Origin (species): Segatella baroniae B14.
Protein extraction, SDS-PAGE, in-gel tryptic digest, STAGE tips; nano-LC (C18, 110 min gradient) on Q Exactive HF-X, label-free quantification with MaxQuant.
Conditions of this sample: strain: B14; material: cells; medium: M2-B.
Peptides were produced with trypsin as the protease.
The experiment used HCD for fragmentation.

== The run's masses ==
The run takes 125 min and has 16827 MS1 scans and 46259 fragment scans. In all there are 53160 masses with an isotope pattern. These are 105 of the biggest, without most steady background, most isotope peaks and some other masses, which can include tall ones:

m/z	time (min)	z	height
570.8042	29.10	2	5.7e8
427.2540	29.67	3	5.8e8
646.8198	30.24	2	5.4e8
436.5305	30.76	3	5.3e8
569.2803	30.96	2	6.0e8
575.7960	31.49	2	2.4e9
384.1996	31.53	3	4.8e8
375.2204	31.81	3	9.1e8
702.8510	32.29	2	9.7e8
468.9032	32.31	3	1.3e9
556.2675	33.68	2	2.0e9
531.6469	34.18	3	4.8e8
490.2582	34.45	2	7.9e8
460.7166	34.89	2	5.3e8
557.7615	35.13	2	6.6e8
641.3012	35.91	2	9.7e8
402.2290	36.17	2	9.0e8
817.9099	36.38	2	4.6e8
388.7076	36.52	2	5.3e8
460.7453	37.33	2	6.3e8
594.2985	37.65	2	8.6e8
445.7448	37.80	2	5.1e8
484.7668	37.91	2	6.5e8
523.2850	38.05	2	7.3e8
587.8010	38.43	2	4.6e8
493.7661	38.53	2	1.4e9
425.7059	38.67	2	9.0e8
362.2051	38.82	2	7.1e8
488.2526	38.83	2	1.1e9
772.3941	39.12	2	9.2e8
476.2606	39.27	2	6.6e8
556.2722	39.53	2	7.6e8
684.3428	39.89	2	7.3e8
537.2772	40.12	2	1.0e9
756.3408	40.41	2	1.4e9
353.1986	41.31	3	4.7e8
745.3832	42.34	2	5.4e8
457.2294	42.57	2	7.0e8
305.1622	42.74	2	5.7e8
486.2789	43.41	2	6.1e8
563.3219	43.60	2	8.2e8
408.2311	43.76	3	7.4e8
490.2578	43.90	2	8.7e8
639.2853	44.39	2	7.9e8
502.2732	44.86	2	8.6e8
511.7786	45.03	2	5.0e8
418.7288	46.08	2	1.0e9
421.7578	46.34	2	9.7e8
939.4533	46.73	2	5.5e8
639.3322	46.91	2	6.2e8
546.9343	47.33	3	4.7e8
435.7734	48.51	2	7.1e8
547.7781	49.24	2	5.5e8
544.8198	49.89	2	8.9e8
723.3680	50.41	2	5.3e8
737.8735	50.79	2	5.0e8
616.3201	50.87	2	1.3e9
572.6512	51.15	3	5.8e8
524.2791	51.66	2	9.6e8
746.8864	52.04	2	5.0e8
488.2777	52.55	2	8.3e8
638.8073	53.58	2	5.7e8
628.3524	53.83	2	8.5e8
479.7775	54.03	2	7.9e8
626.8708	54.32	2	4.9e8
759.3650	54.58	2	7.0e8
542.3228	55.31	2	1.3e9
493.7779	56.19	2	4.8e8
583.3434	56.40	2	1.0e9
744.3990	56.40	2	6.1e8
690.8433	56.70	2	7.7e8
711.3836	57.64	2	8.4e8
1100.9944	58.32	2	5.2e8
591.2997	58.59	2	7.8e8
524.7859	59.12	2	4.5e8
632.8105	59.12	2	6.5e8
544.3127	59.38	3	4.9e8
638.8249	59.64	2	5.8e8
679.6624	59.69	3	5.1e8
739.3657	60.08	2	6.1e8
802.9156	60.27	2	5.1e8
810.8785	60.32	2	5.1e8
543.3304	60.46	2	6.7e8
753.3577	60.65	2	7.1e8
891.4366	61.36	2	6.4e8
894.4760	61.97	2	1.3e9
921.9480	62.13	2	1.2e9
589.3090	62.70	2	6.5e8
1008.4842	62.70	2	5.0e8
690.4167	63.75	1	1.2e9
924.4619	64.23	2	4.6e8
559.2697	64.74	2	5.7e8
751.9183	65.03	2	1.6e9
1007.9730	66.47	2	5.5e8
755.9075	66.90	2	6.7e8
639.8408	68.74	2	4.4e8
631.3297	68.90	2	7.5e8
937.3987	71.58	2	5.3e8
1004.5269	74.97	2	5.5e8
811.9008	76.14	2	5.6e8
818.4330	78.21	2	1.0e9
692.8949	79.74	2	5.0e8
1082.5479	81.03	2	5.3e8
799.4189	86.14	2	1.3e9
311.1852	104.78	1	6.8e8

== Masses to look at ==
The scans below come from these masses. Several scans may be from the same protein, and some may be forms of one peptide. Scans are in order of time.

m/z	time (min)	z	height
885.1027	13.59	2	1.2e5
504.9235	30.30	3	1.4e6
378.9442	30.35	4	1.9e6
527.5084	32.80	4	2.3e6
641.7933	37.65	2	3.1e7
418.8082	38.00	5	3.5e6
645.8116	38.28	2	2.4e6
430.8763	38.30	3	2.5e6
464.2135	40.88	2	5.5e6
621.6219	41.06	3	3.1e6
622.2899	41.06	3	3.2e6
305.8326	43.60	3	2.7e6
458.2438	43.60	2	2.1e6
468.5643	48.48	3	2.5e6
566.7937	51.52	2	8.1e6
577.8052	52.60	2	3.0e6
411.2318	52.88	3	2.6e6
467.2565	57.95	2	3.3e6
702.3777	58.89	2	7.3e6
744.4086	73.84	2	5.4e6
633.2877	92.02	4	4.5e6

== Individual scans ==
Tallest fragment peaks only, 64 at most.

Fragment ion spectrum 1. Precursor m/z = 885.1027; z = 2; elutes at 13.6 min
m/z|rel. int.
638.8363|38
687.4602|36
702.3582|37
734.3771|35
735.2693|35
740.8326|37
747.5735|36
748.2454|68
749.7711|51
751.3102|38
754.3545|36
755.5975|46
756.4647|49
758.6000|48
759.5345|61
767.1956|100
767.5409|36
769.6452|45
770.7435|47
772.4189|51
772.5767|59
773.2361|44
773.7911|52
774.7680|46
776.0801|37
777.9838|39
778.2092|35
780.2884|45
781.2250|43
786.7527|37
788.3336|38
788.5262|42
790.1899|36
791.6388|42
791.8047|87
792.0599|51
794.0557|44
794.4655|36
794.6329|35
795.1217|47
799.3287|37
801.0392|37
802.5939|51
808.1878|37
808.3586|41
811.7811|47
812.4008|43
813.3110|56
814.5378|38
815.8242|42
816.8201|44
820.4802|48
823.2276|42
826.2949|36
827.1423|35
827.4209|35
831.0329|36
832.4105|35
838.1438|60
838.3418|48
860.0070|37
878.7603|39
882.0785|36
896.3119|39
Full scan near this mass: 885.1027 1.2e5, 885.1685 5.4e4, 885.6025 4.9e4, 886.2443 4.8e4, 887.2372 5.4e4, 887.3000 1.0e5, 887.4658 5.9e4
Leading candidate: no confident match

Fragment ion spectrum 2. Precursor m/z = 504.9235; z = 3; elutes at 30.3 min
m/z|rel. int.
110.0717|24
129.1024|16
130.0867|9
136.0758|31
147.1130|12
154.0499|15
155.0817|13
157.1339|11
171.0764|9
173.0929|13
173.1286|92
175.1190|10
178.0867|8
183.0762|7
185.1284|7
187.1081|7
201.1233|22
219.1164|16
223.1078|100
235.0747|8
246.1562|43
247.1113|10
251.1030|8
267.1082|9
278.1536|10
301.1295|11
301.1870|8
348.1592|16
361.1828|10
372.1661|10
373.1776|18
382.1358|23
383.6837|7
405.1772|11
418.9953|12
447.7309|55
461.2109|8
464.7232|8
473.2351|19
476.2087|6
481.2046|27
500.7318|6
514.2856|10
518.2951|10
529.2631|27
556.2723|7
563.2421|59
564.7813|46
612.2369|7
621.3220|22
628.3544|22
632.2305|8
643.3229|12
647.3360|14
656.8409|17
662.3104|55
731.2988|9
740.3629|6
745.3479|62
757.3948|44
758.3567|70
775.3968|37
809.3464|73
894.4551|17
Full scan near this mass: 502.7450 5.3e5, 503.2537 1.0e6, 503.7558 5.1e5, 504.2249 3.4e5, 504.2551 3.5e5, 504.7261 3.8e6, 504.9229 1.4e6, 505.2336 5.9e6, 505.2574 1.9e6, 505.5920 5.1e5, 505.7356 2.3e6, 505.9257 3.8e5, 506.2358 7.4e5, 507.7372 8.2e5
Leading candidate: EAALAYHENGRPGK (almost certain)
Peaks accounted for: y8++ (447.7309), y10++ (564.7813), y7+ (757.3948), Y immonium (136.0758), y9++ (529.2631), H immonium (110.0717), y6+ (628.3544), y11++ (621.3220), y8+ (894.4551), y12++ (656.8409), y1-H2O+ (129.1024), a2+ (173.0929), y1+ (147.1130), int. AYH (372.1661), y1-NH3+ (130.0867), y3+ (301.1870), b2-H2O+ (183.0762), y10-NH3++ (556.2723), y2-NH3+ (187.1081), y7-NH3+ (740.3629)
Probably mixed in: TVM[+15.9949]VSDDAR/2 at m/z 505.23, with y1+ (175.1190), b2+ (201.1233), y2+ (246.1562), b3+ (348.1592), y3+ (361.1828), y4+ (476.2087), y5+ (563.2421), y6+ (662.3104), y7+ (809.3464)

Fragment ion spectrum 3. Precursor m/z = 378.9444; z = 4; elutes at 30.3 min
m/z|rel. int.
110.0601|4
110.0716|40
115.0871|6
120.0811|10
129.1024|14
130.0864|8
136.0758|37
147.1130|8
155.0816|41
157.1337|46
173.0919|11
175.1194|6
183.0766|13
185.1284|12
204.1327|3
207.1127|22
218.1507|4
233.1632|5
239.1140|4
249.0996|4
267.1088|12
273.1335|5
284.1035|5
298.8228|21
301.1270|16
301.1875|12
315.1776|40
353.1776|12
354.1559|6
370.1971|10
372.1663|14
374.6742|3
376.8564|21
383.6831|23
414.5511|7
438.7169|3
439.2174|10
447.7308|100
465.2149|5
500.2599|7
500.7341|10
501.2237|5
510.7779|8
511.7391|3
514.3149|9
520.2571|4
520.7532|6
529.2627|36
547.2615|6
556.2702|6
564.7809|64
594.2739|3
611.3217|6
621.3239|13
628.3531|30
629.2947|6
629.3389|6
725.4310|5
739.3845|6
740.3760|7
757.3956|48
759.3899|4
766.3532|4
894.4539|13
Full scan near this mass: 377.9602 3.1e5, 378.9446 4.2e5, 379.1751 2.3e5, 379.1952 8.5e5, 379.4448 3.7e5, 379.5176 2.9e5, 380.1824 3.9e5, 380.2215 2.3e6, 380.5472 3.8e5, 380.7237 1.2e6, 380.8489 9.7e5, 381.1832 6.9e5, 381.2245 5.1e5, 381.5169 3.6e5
Same neutral mass as scan 2, at another charge and at about the same time. The peaks in common include that scan's y3+, y6+, y7+, y8+, y8++, y9++, y10++ and y11++.
Leading candidate: EAALAYHENGRPGK (almost certain)
Peaks accounted for: y8++ (447.7308), y10++ (564.7809), y7+ (757.3956), int. AL-CO (157.1337), int. PG (155.0816), H immonium (110.0716), Y immonium (136.0758), y9++ (529.2627), y6+ (628.3531), y10+++ (376.8564), y8+++ (298.8228), int. YH (301.1270), int. AYH (372.1663), y1-H2O+ (129.1024), y8+ (894.4539), b2-H2O+ (183.0766), y11++ (621.3239), y9+++ (353.1776), int. AL (185.1284), int. HE (267.1088), y3+ (301.1875), a2+ (173.0919), y7-H2O++ (370.1971), y8-NH3++ (439.2174), y5+ (514.3149), y1+ (147.1130), y1-NH3+ (130.0864), y7-NH3+ (740.3760), y11+++ (414.5511), y10-NH3++ (556.2702), y9-NH3++ (520.7532), y6-NH3+ (611.3217), y7-H2O+ (739.3845), int. YH-CO (273.1335), int. HE-H2O (249.0996), y9-H2O++ (520.2571), int. HE-CO (239.1140), y2+ (204.1327)

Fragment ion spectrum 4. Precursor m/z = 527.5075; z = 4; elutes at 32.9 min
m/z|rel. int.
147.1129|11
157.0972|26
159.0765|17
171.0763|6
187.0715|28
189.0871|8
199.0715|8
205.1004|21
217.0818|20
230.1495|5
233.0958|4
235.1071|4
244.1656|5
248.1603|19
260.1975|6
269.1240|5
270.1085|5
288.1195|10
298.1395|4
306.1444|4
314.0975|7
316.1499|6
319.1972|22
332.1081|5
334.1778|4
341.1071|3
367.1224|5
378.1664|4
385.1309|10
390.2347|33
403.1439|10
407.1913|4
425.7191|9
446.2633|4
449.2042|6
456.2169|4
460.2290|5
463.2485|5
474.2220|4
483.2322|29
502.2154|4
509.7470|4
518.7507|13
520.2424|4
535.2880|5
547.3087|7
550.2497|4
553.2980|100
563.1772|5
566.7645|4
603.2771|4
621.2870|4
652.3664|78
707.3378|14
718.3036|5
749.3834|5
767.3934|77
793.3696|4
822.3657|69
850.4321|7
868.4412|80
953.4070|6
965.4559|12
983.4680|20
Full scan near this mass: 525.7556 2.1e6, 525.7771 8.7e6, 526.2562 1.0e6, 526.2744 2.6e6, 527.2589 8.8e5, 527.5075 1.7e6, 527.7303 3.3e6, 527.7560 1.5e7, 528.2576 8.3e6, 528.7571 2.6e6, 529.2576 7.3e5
Leading candidate: none found

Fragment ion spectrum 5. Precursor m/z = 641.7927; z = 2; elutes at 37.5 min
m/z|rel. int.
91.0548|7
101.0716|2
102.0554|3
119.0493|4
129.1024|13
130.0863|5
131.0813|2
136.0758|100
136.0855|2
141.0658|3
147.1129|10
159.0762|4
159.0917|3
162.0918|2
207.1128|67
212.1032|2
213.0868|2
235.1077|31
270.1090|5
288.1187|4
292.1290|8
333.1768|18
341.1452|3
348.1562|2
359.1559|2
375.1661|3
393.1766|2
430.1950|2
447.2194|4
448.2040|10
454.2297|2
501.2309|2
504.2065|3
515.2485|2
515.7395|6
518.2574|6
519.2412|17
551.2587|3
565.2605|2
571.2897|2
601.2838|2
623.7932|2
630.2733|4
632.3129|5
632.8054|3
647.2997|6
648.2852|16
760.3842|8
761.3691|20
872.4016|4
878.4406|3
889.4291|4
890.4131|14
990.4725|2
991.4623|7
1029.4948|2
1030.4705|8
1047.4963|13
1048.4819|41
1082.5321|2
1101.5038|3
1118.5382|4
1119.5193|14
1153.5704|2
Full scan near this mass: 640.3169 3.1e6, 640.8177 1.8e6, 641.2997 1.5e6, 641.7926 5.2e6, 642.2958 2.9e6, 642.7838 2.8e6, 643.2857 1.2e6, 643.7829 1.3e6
Leading candidate: unidentified
Several fragments fit a peptide of similar m/z: YAGTELEANGEK/2 at m/z 641.30, with y1+ (147.1129), b2+ (235.1077), b3+ (292.1290), y3+ (333.1768), b4+ (393.1766), y4+ (447.2194), y5+ (518.2574), y6+ (647.2997), y7+ (760.3842), y8+ (889.4291), y9+ (990.4725), y10+ (1047.4963), y11+ (1118.5382)

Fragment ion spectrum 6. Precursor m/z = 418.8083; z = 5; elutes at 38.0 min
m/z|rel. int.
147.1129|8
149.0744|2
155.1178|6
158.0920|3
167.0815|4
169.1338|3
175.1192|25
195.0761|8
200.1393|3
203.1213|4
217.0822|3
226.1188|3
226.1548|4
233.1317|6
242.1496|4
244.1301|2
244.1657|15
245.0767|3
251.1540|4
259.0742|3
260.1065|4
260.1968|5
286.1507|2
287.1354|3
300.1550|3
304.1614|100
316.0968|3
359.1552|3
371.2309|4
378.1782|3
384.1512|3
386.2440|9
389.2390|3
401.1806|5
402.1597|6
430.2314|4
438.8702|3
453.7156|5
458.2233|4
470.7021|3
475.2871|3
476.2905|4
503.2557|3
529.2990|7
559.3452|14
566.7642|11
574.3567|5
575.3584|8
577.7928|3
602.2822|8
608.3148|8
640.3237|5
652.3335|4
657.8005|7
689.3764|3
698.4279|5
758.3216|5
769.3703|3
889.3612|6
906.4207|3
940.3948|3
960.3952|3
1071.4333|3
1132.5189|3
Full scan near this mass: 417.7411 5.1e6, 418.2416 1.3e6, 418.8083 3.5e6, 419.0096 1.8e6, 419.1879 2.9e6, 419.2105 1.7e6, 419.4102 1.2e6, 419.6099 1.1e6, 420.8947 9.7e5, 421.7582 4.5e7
Leading candidate: VKDSVVMQAPEHEHGAMPK (almost certain)
Peaks accounted for: y2+ (244.1657), y10++ (566.7642), y11++ (602.2822), y1+ (147.1129), y12-NH3++ (657.8005), b5+ (529.2990), y8++ (453.7156), y6+ (640.3237), y2-H2O+ (226.1548), int. GAM (260.1065), b4+ (430.2314), b12-H2O++ (652.3335), y10+ (1132.5189), y7+ (769.3703), y8+ (906.4207), y10+++ (378.1782)

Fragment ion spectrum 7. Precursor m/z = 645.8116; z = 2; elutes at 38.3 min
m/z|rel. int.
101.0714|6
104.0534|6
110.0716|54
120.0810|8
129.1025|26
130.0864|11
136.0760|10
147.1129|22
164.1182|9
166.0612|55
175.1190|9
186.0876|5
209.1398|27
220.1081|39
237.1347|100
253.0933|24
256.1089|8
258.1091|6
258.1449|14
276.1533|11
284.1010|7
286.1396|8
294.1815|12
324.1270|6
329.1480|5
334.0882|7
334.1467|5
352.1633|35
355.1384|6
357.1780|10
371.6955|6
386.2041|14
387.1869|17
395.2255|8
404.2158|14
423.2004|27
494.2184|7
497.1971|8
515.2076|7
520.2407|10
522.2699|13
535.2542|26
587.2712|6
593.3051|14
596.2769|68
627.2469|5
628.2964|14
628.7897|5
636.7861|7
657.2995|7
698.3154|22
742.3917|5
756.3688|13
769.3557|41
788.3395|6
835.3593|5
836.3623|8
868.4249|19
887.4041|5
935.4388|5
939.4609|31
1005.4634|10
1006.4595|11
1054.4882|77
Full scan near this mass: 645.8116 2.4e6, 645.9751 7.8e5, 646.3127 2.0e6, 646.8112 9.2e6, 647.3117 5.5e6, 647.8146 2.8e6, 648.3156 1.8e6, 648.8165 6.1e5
Leading candidate: VHDAVAYMQEK (almost certain)
Peaks accounted for: b2+ (237.1347), y9+ (1054.4882), y10++ (596.2769), H immonium (110.0716), y6+ (769.3557), b3+ (352.1633), y8+ (939.4609), b4+ (423.2004), a2+ (209.1398), y1-H2O+ (129.1025), y4+ (535.2542), int. HD (253.0933), y1+ (147.1129), y5+ (698.3154), y7+ (868.4249), y3-NH3+ (387.1869), y2-H2O+ (258.1449), y3-H2O+ (386.2041), y3+ (404.2158), b6+ (593.3051), b7+ (756.3688), b5+ (522.2699), y1-NH3+ (130.0864), y2+ (276.1533), int. DAVA (357.1780), Y immonium (136.0760), int. DAV (286.1396), int. QE (258.1091), Q immonium (101.0714), M immonium (104.0534), y10-H2O++ (587.2712), b8+ (887.4041)

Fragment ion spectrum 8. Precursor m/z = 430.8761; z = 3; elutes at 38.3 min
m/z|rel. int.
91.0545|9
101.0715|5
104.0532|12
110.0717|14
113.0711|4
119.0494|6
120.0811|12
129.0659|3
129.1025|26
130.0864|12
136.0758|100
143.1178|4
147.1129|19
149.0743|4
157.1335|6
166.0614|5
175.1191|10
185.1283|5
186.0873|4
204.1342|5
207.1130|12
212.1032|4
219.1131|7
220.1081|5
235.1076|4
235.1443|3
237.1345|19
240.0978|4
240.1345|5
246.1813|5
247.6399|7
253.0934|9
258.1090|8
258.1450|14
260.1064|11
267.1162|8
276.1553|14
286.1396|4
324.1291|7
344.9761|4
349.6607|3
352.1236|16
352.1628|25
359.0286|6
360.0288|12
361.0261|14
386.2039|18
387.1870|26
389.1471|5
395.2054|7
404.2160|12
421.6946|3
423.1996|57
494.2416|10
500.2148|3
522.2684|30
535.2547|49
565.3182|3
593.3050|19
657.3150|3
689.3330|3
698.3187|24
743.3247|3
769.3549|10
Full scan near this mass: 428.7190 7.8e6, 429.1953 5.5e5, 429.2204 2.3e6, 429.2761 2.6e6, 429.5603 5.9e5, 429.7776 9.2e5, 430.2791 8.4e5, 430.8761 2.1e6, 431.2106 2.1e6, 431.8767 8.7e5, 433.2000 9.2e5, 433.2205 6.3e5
The same neutral mass as scan 7, in a different charge state and at about the same time. Shared peaks include that scan's b5+, b6+, y1+, y2+, y3+, y4+, y5+ and y6+.
Leading candidate: VHDAVAYMQEK (almost certain)
Peaks accounted for: Y immonium (136.0758), b4+ (423.1996), y4+ (535.2547), b5+ (522.2684), y1-H2O+ (129.1025), y3-NH3+ (387.1870), b3+ (352.1628), y5+ (698.3187), b6+ (593.3050), y1+ (147.1129), b2+ (237.1345), y3-H2O+ (386.2039), y2+ (276.1553), y2-H2O+ (258.1450), H immonium (110.0717), int. AY-CO (207.1130), y3+ (404.2160), y1-NH3+ (130.0864), M immonium (104.0532), int. MQ (260.1064), y6+ (769.3549), int. HD (253.0934), int. QE (258.1090), int. HDA (324.1291), a4+ (395.2054), Q immonium (101.0715), int. MQE (389.1471), int. AY (235.1076), int. DAV (286.1396), int. QE-H2O (240.0978), b4++ (212.1032), y5++ (349.6607)

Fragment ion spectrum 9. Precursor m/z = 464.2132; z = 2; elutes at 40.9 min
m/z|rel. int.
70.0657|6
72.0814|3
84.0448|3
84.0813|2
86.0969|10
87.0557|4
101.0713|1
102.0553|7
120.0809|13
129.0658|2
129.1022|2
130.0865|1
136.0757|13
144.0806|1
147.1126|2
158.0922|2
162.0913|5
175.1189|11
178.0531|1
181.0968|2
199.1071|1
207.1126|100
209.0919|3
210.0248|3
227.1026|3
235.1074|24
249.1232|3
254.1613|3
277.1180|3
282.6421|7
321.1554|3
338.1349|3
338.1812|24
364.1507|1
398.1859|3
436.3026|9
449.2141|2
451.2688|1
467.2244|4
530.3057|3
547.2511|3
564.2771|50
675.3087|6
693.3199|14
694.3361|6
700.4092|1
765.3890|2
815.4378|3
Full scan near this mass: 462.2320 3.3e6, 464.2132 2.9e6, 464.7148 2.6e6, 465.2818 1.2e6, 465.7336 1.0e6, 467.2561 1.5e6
Leading candidate: SFEPEYR (almost certain)
Peaks accounted for: a2+ (207.1126), y4+ (564.2771), b2+ (235.1074), y2+ (338.1812), y5+ (693.3199), F immonium (120.0809), Y immonium (136.0757), y1+ (175.1189), y4++ (282.6421), E immonium (102.0553), P immonium (70.0657), y5-H2O+ (675.3087), y3+ (467.2244), y4-NH3+ (547.2511), y2-NH3+ (321.1554), E-H2O immonium (84.0448), int. FE-CO (249.1232), int. EP-H2O (209.0919), int. FE (277.1180), int. EP (227.1026), y3-H2O+ (449.2141), y1-NH3+ (158.0922), int. EP-CO (199.1071), b3+ (364.1507)

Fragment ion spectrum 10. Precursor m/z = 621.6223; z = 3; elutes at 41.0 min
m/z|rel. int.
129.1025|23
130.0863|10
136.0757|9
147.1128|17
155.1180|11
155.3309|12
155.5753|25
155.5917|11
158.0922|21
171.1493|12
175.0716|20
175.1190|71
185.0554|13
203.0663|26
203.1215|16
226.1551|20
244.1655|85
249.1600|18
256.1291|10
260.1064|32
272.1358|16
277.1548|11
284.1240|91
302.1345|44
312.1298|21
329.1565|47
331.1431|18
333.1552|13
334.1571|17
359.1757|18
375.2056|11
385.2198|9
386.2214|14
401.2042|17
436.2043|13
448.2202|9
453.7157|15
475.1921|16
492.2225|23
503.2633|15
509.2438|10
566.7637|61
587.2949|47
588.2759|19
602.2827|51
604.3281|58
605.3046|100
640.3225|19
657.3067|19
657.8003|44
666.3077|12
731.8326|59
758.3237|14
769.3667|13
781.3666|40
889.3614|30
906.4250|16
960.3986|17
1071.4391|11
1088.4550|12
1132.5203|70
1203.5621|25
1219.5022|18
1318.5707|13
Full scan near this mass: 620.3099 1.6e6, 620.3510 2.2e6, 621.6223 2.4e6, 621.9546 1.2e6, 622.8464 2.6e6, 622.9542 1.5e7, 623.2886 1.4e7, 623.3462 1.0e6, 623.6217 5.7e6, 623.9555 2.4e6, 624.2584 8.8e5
Relative to scan 6, the neutral mass is about 227.16 Da lighter. Recurring here: scan 6's y2+, y6+, y7+, y8+, y8++, y10+, y10++ and y11++. Moved by the same mass: scan 6's b4+ to 203.0663 (b2+ here), b5+ to 302.1345 (b3+ here).
Leading candidate: DSVVMQAPEHEHGAMPK (almost certain)
Peaks accounted for: b3-H2O+ (284.1240), y2+ (244.1655), y10+ (1132.5203), y10++ (566.7637), y13++ (731.8326), y11++ (602.2827), b3+ (302.1345), y12-NH3++ (657.8003), y14++ (781.3666), int. MQ (260.1064), b2+ (203.0663), y11+ (1203.5621), y1-H2O+ (129.1025), y2-H2O+ (226.1551), a2+ (175.0716), y12-H2O++ (657.3067), y6+ (640.3225), int. VMQ (359.1757), int. MQA (331.1431), b4+ (401.2042), y1+ (147.1128), y8+ (906.4250), y8++ (453.7157), y5+ (503.2633), y7+ (769.3667), b2-H2O+ (185.0554), y12++ (666.3077), y3+ (375.2056), y1-NH3+ (130.0863)

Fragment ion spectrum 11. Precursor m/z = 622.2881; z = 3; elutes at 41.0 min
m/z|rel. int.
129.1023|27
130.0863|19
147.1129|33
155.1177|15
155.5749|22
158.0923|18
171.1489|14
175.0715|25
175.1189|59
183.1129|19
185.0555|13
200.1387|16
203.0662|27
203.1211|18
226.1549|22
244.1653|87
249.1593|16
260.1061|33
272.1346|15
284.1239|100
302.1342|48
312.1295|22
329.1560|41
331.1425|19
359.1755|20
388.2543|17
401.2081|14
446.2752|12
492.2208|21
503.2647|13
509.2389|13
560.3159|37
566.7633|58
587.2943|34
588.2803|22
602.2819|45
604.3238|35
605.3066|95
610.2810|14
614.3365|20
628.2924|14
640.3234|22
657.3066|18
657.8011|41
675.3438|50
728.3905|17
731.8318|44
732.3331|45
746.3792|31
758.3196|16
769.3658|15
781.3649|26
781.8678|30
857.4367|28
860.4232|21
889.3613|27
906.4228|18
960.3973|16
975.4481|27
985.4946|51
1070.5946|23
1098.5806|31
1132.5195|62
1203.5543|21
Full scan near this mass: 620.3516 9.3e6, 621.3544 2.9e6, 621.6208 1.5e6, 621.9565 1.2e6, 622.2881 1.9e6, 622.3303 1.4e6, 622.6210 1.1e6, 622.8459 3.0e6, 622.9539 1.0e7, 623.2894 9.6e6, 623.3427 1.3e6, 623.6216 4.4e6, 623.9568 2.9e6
Leading candidate: DSVVMQAPEHEHGAMPK with an M+2 precursor (almost certain)
Peaks accounted for: b3-H2O+ (284.1239), y2+ (244.1653), y10+ (1132.5195), y10++ (566.7633), b3+ (302.1342), y13++ M+1 (732.3331), y11++ (602.2819), y13++ (731.8318), y12-NH3++ (657.8011), int. MQ (260.1061), y1+ (147.1129), y14++ M+1 (781.8678), y1-H2O+ (129.1023), b2+ (203.0662), y14++ (781.3649), a2+ (175.0715), y6+ (640.3234), y2-H2O+ (226.1549), y11+ (1203.5543), int. VMQ (359.1755), y1-NH3+ (130.0863), int. MQA (331.1425), y8+ (906.4228), y12-H2O++ (657.3066), y7+ (769.3658), b2-H2O+ (185.0555), y5+ (503.2647)

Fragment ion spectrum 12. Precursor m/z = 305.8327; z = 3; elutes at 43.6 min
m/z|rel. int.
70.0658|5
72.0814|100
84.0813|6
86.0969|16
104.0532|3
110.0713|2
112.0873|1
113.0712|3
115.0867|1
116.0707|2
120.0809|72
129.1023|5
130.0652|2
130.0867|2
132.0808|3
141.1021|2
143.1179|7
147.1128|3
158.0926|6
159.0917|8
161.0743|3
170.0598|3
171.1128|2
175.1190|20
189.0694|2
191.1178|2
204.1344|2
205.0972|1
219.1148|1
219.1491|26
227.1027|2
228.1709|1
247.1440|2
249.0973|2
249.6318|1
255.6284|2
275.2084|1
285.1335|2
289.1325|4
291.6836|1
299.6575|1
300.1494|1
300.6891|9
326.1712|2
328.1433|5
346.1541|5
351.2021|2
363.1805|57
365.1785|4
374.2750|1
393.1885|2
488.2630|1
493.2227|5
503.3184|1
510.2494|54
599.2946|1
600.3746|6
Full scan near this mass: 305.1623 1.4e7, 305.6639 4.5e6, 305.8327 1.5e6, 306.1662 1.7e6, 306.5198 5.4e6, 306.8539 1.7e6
Leading candidate: LWQHFGK (highly likely)
Peaks accounted for: F immonium (120.0809), L/I immonium (86.0969), W immonium (159.0917), K-NH3 immonium (84.0813), y1-H2O+ (129.1023), y1+ (147.1128), y6-NH3++ (393.1885), y3+ (351.2021), y1-NH3+ (130.0867), y2+ (204.1344), H immonium (110.0713), y5-NH3++ (300.1494), y5-NH3+ (599.2946), y4+ (488.2630)

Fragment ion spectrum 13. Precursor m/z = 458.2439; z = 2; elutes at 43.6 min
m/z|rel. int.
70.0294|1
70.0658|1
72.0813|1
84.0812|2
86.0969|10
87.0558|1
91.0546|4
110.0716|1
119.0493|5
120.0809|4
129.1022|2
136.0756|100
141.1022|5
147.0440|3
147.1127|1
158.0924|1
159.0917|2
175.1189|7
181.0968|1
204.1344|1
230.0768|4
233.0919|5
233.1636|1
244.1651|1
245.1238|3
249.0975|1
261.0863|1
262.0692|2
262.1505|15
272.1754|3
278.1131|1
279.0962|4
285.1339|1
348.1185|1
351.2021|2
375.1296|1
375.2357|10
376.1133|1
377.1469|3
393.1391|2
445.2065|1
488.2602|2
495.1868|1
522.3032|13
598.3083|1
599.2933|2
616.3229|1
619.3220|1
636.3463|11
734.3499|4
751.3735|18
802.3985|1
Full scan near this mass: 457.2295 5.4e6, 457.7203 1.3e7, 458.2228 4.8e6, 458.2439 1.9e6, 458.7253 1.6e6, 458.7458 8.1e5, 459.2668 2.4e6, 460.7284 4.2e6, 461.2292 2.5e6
Same neutral mass as scan 12, at another charge and at about the same time. Shared peaks include scan 12's y1+, y2+, y3+ and y4+.
Leading candidate: LWQHFGK (almost certain)
Peaks accounted for: b6-H2O+ (751.3735), L/I immonium (86.0969), F immonium (120.0809), a2+ (272.1754), y4+ (488.2602), y5-NH3+ (599.2933), y3+ (351.2021), y1-H2O+ (129.1022), W immonium (159.0917), K-NH3 immonium (84.0812), y5+ (616.3229), y2+ (204.1344), y6+ (802.3985), y1+ (147.1127), H immonium (110.0716)

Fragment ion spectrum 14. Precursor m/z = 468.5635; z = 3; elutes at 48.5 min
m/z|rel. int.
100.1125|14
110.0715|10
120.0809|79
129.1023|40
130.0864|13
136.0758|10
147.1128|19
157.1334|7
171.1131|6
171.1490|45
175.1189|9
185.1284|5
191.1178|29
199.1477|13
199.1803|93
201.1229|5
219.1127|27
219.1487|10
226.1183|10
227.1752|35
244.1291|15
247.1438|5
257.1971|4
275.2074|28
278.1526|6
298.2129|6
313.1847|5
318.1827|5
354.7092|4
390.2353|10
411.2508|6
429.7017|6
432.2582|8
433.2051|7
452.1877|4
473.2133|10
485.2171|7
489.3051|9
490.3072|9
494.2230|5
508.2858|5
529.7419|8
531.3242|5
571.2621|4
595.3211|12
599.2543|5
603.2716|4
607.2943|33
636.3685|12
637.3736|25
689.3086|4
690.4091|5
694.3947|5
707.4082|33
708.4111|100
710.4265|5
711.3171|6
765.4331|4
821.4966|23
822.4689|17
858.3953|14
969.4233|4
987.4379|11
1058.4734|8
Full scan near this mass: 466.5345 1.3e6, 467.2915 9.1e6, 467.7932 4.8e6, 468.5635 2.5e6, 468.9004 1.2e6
Leading candidate: VVFAEGGHPTMMK (almost certain)
Peaks accounted for: F immonium (120.0809), a2+ (171.1490), y1-H2O+ (129.1023), y5+ (607.2943), y1+ (147.1128), y8+ (858.3953), y1-NH3+ (130.0864), y9+ (987.4379), H immonium (110.0715), y10++ (529.7419), y10+ (1058.4734), y9-H2O++ (485.2171), y2+ (278.1526), y8++ (429.7017), y9++ (494.2230), int. VFA (318.1827), y11++ (603.2716), y9-H2O+ (969.4233)
Probably mixed in: LLAFVDKK/2 at m/z 467.29, with b2+ (227.1752), y2+ (275.2074), b3+ (298.2129), y3+ (390.2353), y4+ (489.3051), y5+ (636.3685), y6+ (707.4082)

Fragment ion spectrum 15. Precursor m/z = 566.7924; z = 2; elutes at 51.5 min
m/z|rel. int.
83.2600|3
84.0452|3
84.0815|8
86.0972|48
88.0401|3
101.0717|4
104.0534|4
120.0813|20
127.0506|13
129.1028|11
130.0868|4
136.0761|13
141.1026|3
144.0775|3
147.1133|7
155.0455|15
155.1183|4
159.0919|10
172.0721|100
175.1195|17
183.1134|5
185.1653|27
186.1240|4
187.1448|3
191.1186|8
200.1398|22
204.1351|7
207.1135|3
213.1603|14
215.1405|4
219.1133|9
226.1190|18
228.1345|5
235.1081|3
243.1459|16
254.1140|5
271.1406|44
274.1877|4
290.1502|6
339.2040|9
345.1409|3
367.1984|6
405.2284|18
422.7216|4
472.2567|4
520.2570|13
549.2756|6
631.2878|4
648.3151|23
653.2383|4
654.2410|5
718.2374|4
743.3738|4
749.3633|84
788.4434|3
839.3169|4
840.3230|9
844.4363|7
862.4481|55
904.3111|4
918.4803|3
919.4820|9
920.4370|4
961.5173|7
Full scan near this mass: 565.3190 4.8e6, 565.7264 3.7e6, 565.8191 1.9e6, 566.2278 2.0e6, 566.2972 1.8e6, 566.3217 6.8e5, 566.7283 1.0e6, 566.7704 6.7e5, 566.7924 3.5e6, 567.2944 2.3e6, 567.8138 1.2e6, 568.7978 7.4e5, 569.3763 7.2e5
Leading candidate: GNVLTQDMVR (almost certain)
Peaks accounted for: b2+ (172.0721), y6+ (749.3633), y7+ (862.4481), L/I immonium (86.0972), b3+ (271.1406), int. VL-CO (185.1653), y5+ (648.3151), y3+ (405.2284), y1+ (175.1195), a3+ (243.1459), b2-NH3+ (155.0455), int. VL (213.1603), y4+ (520.2570), y8+ (961.5173), y7-H2O+ (844.4363), b4-NH3+ (367.1984), b3-NH3+ (254.1140), y2+ (274.1877), y7-H2O++ (422.7216), M immonium (104.0534), y5-NH3+ (631.2878), int. LT (215.1405), y8-H2O++ (472.2567), Q immonium (101.0717), Q-NH3 immonium (84.0452), int. LT-CO (187.1448), int. TQD (345.1409), D immonium (88.0401), a2+ (144.0775)

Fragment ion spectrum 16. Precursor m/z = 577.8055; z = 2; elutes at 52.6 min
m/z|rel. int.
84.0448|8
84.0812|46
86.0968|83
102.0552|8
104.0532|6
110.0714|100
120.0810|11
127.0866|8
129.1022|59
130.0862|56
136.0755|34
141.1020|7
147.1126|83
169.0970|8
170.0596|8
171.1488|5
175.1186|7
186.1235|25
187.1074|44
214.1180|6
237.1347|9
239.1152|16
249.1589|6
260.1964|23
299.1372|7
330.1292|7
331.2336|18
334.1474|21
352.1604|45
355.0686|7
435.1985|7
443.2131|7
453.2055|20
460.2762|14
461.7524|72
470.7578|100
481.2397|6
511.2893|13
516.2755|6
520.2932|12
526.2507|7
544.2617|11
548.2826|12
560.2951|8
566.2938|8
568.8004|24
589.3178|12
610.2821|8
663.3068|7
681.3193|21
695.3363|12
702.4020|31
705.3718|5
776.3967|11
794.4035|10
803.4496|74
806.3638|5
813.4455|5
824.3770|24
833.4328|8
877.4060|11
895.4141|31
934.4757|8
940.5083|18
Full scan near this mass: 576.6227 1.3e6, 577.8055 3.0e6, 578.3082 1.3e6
Leading candidate: DVHTLEEAIK (almost certain)
Peaks accounted for: y8++ (470.7578), H immonium (110.0714), y1+ (147.1126), L/I immonium (86.0968), y7+ (803.4496), y8-H2O++ (461.7524), y1-H2O+ (129.1022), y1-NH3+ (130.0862), K-NH3 immonium (84.0812), b3+ (352.1604), a2+ (187.1074), y6+ (702.4020), b8+ (895.4141), p-H2O++ (568.8004), b7+ (824.3770), y2+ (260.1964), b3-H2O+ (334.1474), b4+ (453.2055), y8+ (940.5083), y3+ (331.2336), int. HT (239.1152), y4+ (460.2762), y9-H2O++ (511.2893), y5+ (589.3178), b6+ (695.3363), b5-H2O+ (548.2826), y9++ (520.2932), b8-H2O+ (877.4060), int. VH (237.1347), b5+ (566.2938), E-H2O immonium (84.0448), E immonium (102.0552), b4-H2O+ (435.1985), int. EEA (330.1292), int. LEEA (443.2131), int. HTLE (481.2397), b7-H2O+ (806.3638)

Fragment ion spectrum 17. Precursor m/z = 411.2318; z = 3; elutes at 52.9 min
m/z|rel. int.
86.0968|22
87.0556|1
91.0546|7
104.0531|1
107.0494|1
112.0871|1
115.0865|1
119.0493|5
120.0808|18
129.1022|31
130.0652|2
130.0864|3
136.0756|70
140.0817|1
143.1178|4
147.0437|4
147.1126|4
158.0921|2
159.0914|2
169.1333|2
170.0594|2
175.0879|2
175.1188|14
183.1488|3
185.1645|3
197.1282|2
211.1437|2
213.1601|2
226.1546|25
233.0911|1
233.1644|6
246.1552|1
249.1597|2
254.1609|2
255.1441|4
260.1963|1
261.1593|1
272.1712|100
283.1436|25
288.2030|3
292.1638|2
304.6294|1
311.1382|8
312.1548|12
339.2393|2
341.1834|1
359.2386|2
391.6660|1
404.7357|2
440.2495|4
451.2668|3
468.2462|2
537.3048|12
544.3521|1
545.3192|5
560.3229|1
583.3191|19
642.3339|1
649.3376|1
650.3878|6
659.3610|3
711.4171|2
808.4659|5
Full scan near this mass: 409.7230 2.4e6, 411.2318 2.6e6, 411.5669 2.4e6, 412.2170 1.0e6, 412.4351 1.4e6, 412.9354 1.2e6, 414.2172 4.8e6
Leading candidate: YFIPKPVDPR (almost certain)
Peaks accounted for: y2+ (272.1712), Y immonium (136.0756), a2+ (283.1436), int. PK (226.1546), L/I immonium (86.0968), y5+ (583.3191), F immonium (120.0808), y1+ (175.1188), int. PKPVD (537.3048), int. PVD (312.1548), b2+ (311.1382), int. FI-CO (233.1644), y7+ (808.4659), int. KPVD (440.2495), y2-NH3+ (255.1441), int. IP-CO (183.1488), int. IPK (339.2393), int. IP (211.1437), int. PV (197.1282), y5++ (292.1638), int. PV-CO (169.1333), y7++ (404.7357), y6+ (711.4171), y2-H2O+ (254.1609), y1-NH3+ (158.0921), R-NH3 immonium (112.0871), int. FI (261.1593)

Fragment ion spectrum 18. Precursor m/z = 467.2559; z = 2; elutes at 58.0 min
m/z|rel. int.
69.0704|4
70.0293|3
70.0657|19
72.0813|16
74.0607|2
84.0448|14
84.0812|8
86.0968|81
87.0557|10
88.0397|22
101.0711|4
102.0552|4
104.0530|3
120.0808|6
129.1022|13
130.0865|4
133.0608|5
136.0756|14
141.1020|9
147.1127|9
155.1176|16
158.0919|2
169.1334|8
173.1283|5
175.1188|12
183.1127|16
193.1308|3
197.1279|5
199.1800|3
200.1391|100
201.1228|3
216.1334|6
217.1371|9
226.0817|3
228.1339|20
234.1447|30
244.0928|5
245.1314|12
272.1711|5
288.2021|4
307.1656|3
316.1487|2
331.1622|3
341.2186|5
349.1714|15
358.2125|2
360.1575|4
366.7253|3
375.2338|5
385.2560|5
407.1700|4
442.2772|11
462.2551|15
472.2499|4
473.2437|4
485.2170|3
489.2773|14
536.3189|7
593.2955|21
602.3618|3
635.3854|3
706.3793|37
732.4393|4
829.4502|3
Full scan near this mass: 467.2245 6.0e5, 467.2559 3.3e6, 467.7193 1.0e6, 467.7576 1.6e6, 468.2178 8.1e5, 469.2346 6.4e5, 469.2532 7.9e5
Leading candidate: NILMLDSK (almost certain)
Peaks accounted for: a2+ (200.1391), L/I immonium (86.0968), y6+ (706.3793), y2+ (234.1447), D immonium (88.0397), y5+ (593.2955), b2+ (228.1339), y3+ (349.1714), y4+ (462.2551), y1-H2O+ (129.1022), int. LM (245.1314), a1+ (87.0557), int. LM-CO (217.1371), y1+ (147.1127), K-NH3 immonium (84.0812), y2-H2O+ (216.1334), b3+ (341.2186), y1-NH3+ (130.0865), int. LMLD (473.2437), int. MLD (360.1575), M immonium (104.0530), y3-H2O+ (331.1622), int. LDS (316.1487), int. ILM (358.2125)

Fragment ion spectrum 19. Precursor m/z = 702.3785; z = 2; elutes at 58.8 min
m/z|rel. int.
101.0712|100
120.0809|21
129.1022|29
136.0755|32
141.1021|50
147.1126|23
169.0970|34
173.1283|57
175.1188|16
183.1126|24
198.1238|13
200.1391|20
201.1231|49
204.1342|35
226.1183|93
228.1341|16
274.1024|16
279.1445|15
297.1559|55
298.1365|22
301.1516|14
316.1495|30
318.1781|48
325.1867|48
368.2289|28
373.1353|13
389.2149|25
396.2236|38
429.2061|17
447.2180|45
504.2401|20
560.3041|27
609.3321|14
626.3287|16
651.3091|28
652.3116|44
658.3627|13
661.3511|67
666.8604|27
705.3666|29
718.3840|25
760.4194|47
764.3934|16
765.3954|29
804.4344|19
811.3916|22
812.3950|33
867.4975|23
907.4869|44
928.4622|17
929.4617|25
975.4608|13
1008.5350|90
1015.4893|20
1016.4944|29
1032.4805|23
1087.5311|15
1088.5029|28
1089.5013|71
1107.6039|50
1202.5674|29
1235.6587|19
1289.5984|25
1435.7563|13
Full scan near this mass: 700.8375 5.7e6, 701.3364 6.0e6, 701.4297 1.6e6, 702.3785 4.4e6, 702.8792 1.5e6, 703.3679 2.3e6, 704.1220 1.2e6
Leading candidate: APQVTFVTIENGK (almost certain)
Peaks accounted for: Q immonium (101.0712), y9+ (1008.5350), y6+ (661.3511), b3+ (297.1559), y10+ (1107.6039), a2+ (141.1021), int. PQV (325.1867), y3+ (318.1781), y7+ (760.4194), y4+ (447.2180), y8+ (907.4869), b4+ (396.2236), y2+ (204.1342), b2+ (169.0970), y1-H2O+ (129.1022), a4+ (368.2289), y5+ (560.3041), y12++ (666.8604), y1+ (147.1126), F immonium (120.0809), y11+ (1235.6587), y4-H2O+ (429.2061), b6-H2O+ (626.3287), b3-H2O+ (279.1445), y11-H2O++ (609.3321), y3-NH3+ (301.1516)
Probably mixed in: LSDASYIFDNAGK/2 at m/z 700.84, with b2+ (201.1231), b3+ (316.1495), y4+ (389.2149), y5+ (504.2401), y6+ (651.3091), y7+ (764.3934)

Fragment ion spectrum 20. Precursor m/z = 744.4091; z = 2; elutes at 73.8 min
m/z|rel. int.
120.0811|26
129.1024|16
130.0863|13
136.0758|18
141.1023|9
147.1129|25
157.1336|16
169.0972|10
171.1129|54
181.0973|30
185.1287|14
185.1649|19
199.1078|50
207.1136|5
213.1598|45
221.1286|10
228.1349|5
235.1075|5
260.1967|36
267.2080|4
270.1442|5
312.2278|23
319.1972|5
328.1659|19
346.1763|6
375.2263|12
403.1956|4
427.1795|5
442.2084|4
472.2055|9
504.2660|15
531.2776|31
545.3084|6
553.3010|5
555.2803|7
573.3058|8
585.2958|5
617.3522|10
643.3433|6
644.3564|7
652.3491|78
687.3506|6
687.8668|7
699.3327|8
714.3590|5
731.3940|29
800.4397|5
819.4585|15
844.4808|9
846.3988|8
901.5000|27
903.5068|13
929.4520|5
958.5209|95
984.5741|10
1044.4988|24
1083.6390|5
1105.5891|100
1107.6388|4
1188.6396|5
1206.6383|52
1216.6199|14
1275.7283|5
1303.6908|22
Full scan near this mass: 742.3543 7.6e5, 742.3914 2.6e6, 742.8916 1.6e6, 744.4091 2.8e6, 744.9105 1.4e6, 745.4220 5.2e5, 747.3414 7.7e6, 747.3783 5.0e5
Leading candidate: IAPTFGGINLEDIK (almost certain)
Peaks accounted for: y10+ (1105.5891), y9+ (958.5209), y12++ (652.3491), int. GI (171.1129), y11+ (1206.6383), int. PT (199.1078), y2+ (260.1967), int. PT-H2O (181.0973), y6+ (731.3940), y8+ (901.5000), F immonium (120.0811), y1+ (147.1129), y12+ (1303.6908), int. PTF-H2O (328.1659), a2+ (157.1336), y1-H2O+ (129.1024), y4+ (504.2660), b2+ (185.1287), y1-NH3+ (130.0863), y3+ (375.2263), y5+ (617.3522), int. AP (169.0972), int. AP-CO (141.1023), y7+ (844.4808), int. NLED (472.2055), int. PTFGGI (573.3058), y13++ (687.8668), int. PTF (346.1763), y12-H2O++ (643.3433), int. IN (228.1349), int. APT (270.1442), y10++ (553.3010), int. PTFG (403.1956)

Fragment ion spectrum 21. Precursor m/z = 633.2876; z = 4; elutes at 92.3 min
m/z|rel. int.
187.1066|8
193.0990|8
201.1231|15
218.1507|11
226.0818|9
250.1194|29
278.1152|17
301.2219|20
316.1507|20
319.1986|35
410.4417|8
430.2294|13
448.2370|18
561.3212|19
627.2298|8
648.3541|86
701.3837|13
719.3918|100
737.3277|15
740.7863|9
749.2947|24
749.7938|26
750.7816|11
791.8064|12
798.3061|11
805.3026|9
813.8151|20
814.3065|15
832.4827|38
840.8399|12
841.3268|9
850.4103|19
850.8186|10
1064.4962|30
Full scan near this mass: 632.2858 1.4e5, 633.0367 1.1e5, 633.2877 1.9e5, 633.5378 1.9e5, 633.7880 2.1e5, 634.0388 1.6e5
Leading candidate: unidentified

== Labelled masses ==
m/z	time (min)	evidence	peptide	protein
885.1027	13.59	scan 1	not assigned	-
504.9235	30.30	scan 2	EAALAYHENGRPGK	maeB
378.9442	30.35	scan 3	EAALAYHENGRPGK	maeB
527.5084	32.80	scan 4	not assigned	-
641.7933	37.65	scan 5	not assigned	-
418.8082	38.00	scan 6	VKDSVVMQAPEHEHGAMPK	Dinitrogenase iron-molybdenum cofactor biosynthesis (D8DUK2)
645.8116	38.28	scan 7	VHDAVAYMQEK	maeB
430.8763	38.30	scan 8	VHDAVAYMQEK	maeB
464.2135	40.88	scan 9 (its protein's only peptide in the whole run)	SFEPEYR	Uncharacterized protein (D8DTB1) (rests on one peptide)
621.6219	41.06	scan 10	DSVVMQAPEHEHGAMPK	Dinitrogenase iron-molybdenum cofactor biosynthesis (D8DUK2)
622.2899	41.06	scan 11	DSVVMQAPEHEHGAMPK with an M+2 precursor	Dinitrogenase iron-molybdenum cofactor biosynthesis (D8DUK2)
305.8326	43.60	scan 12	LWQHFGK	Dinitrogenase iron-molybdenum cofactor biosynthesis (D8DUK2)
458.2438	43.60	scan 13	LWQHFGK	Dinitrogenase iron-molybdenum cofactor biosynthesis (D8DUK2)
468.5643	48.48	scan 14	VVFAEGGHPTMMK	maeB
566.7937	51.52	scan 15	GNVLTQDMVR	maeB
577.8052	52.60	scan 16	DVHTLEEAIK	maeB
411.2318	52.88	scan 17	YFIPKPVDPR	maeB
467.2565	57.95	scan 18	NILMLDSK	maeB
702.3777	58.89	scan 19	APQVTFVTIENGK	Dinitrogenase iron-molybdenum cofactor biosynthesis (D8DUK2)
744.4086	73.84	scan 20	IAPTFGGINLEDIK	maeB
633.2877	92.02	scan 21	not assigned	-

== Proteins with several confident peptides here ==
- Scans 2, 3, 7, 8, 14, 15, 16, 17, 18 and 20: 8 peptides of NADP-dependent malic enzyme (maeB, D8DYJ5, Segatella baroniae). These scans cover residues 7-20, 126-139, 215-222, 245-254, 265-274, 377-386, 444-456 and 646-656 of its 764 residues.
- Scans 6, 10, 11, 12, 13 and 19: 4 peptides of Dinitrogenase iron-molybdenum cofactor biosynthesis (PBR_2395, D8DUK2, Segatella baroniae). These scans cover residues 14-52 of its 119 residues.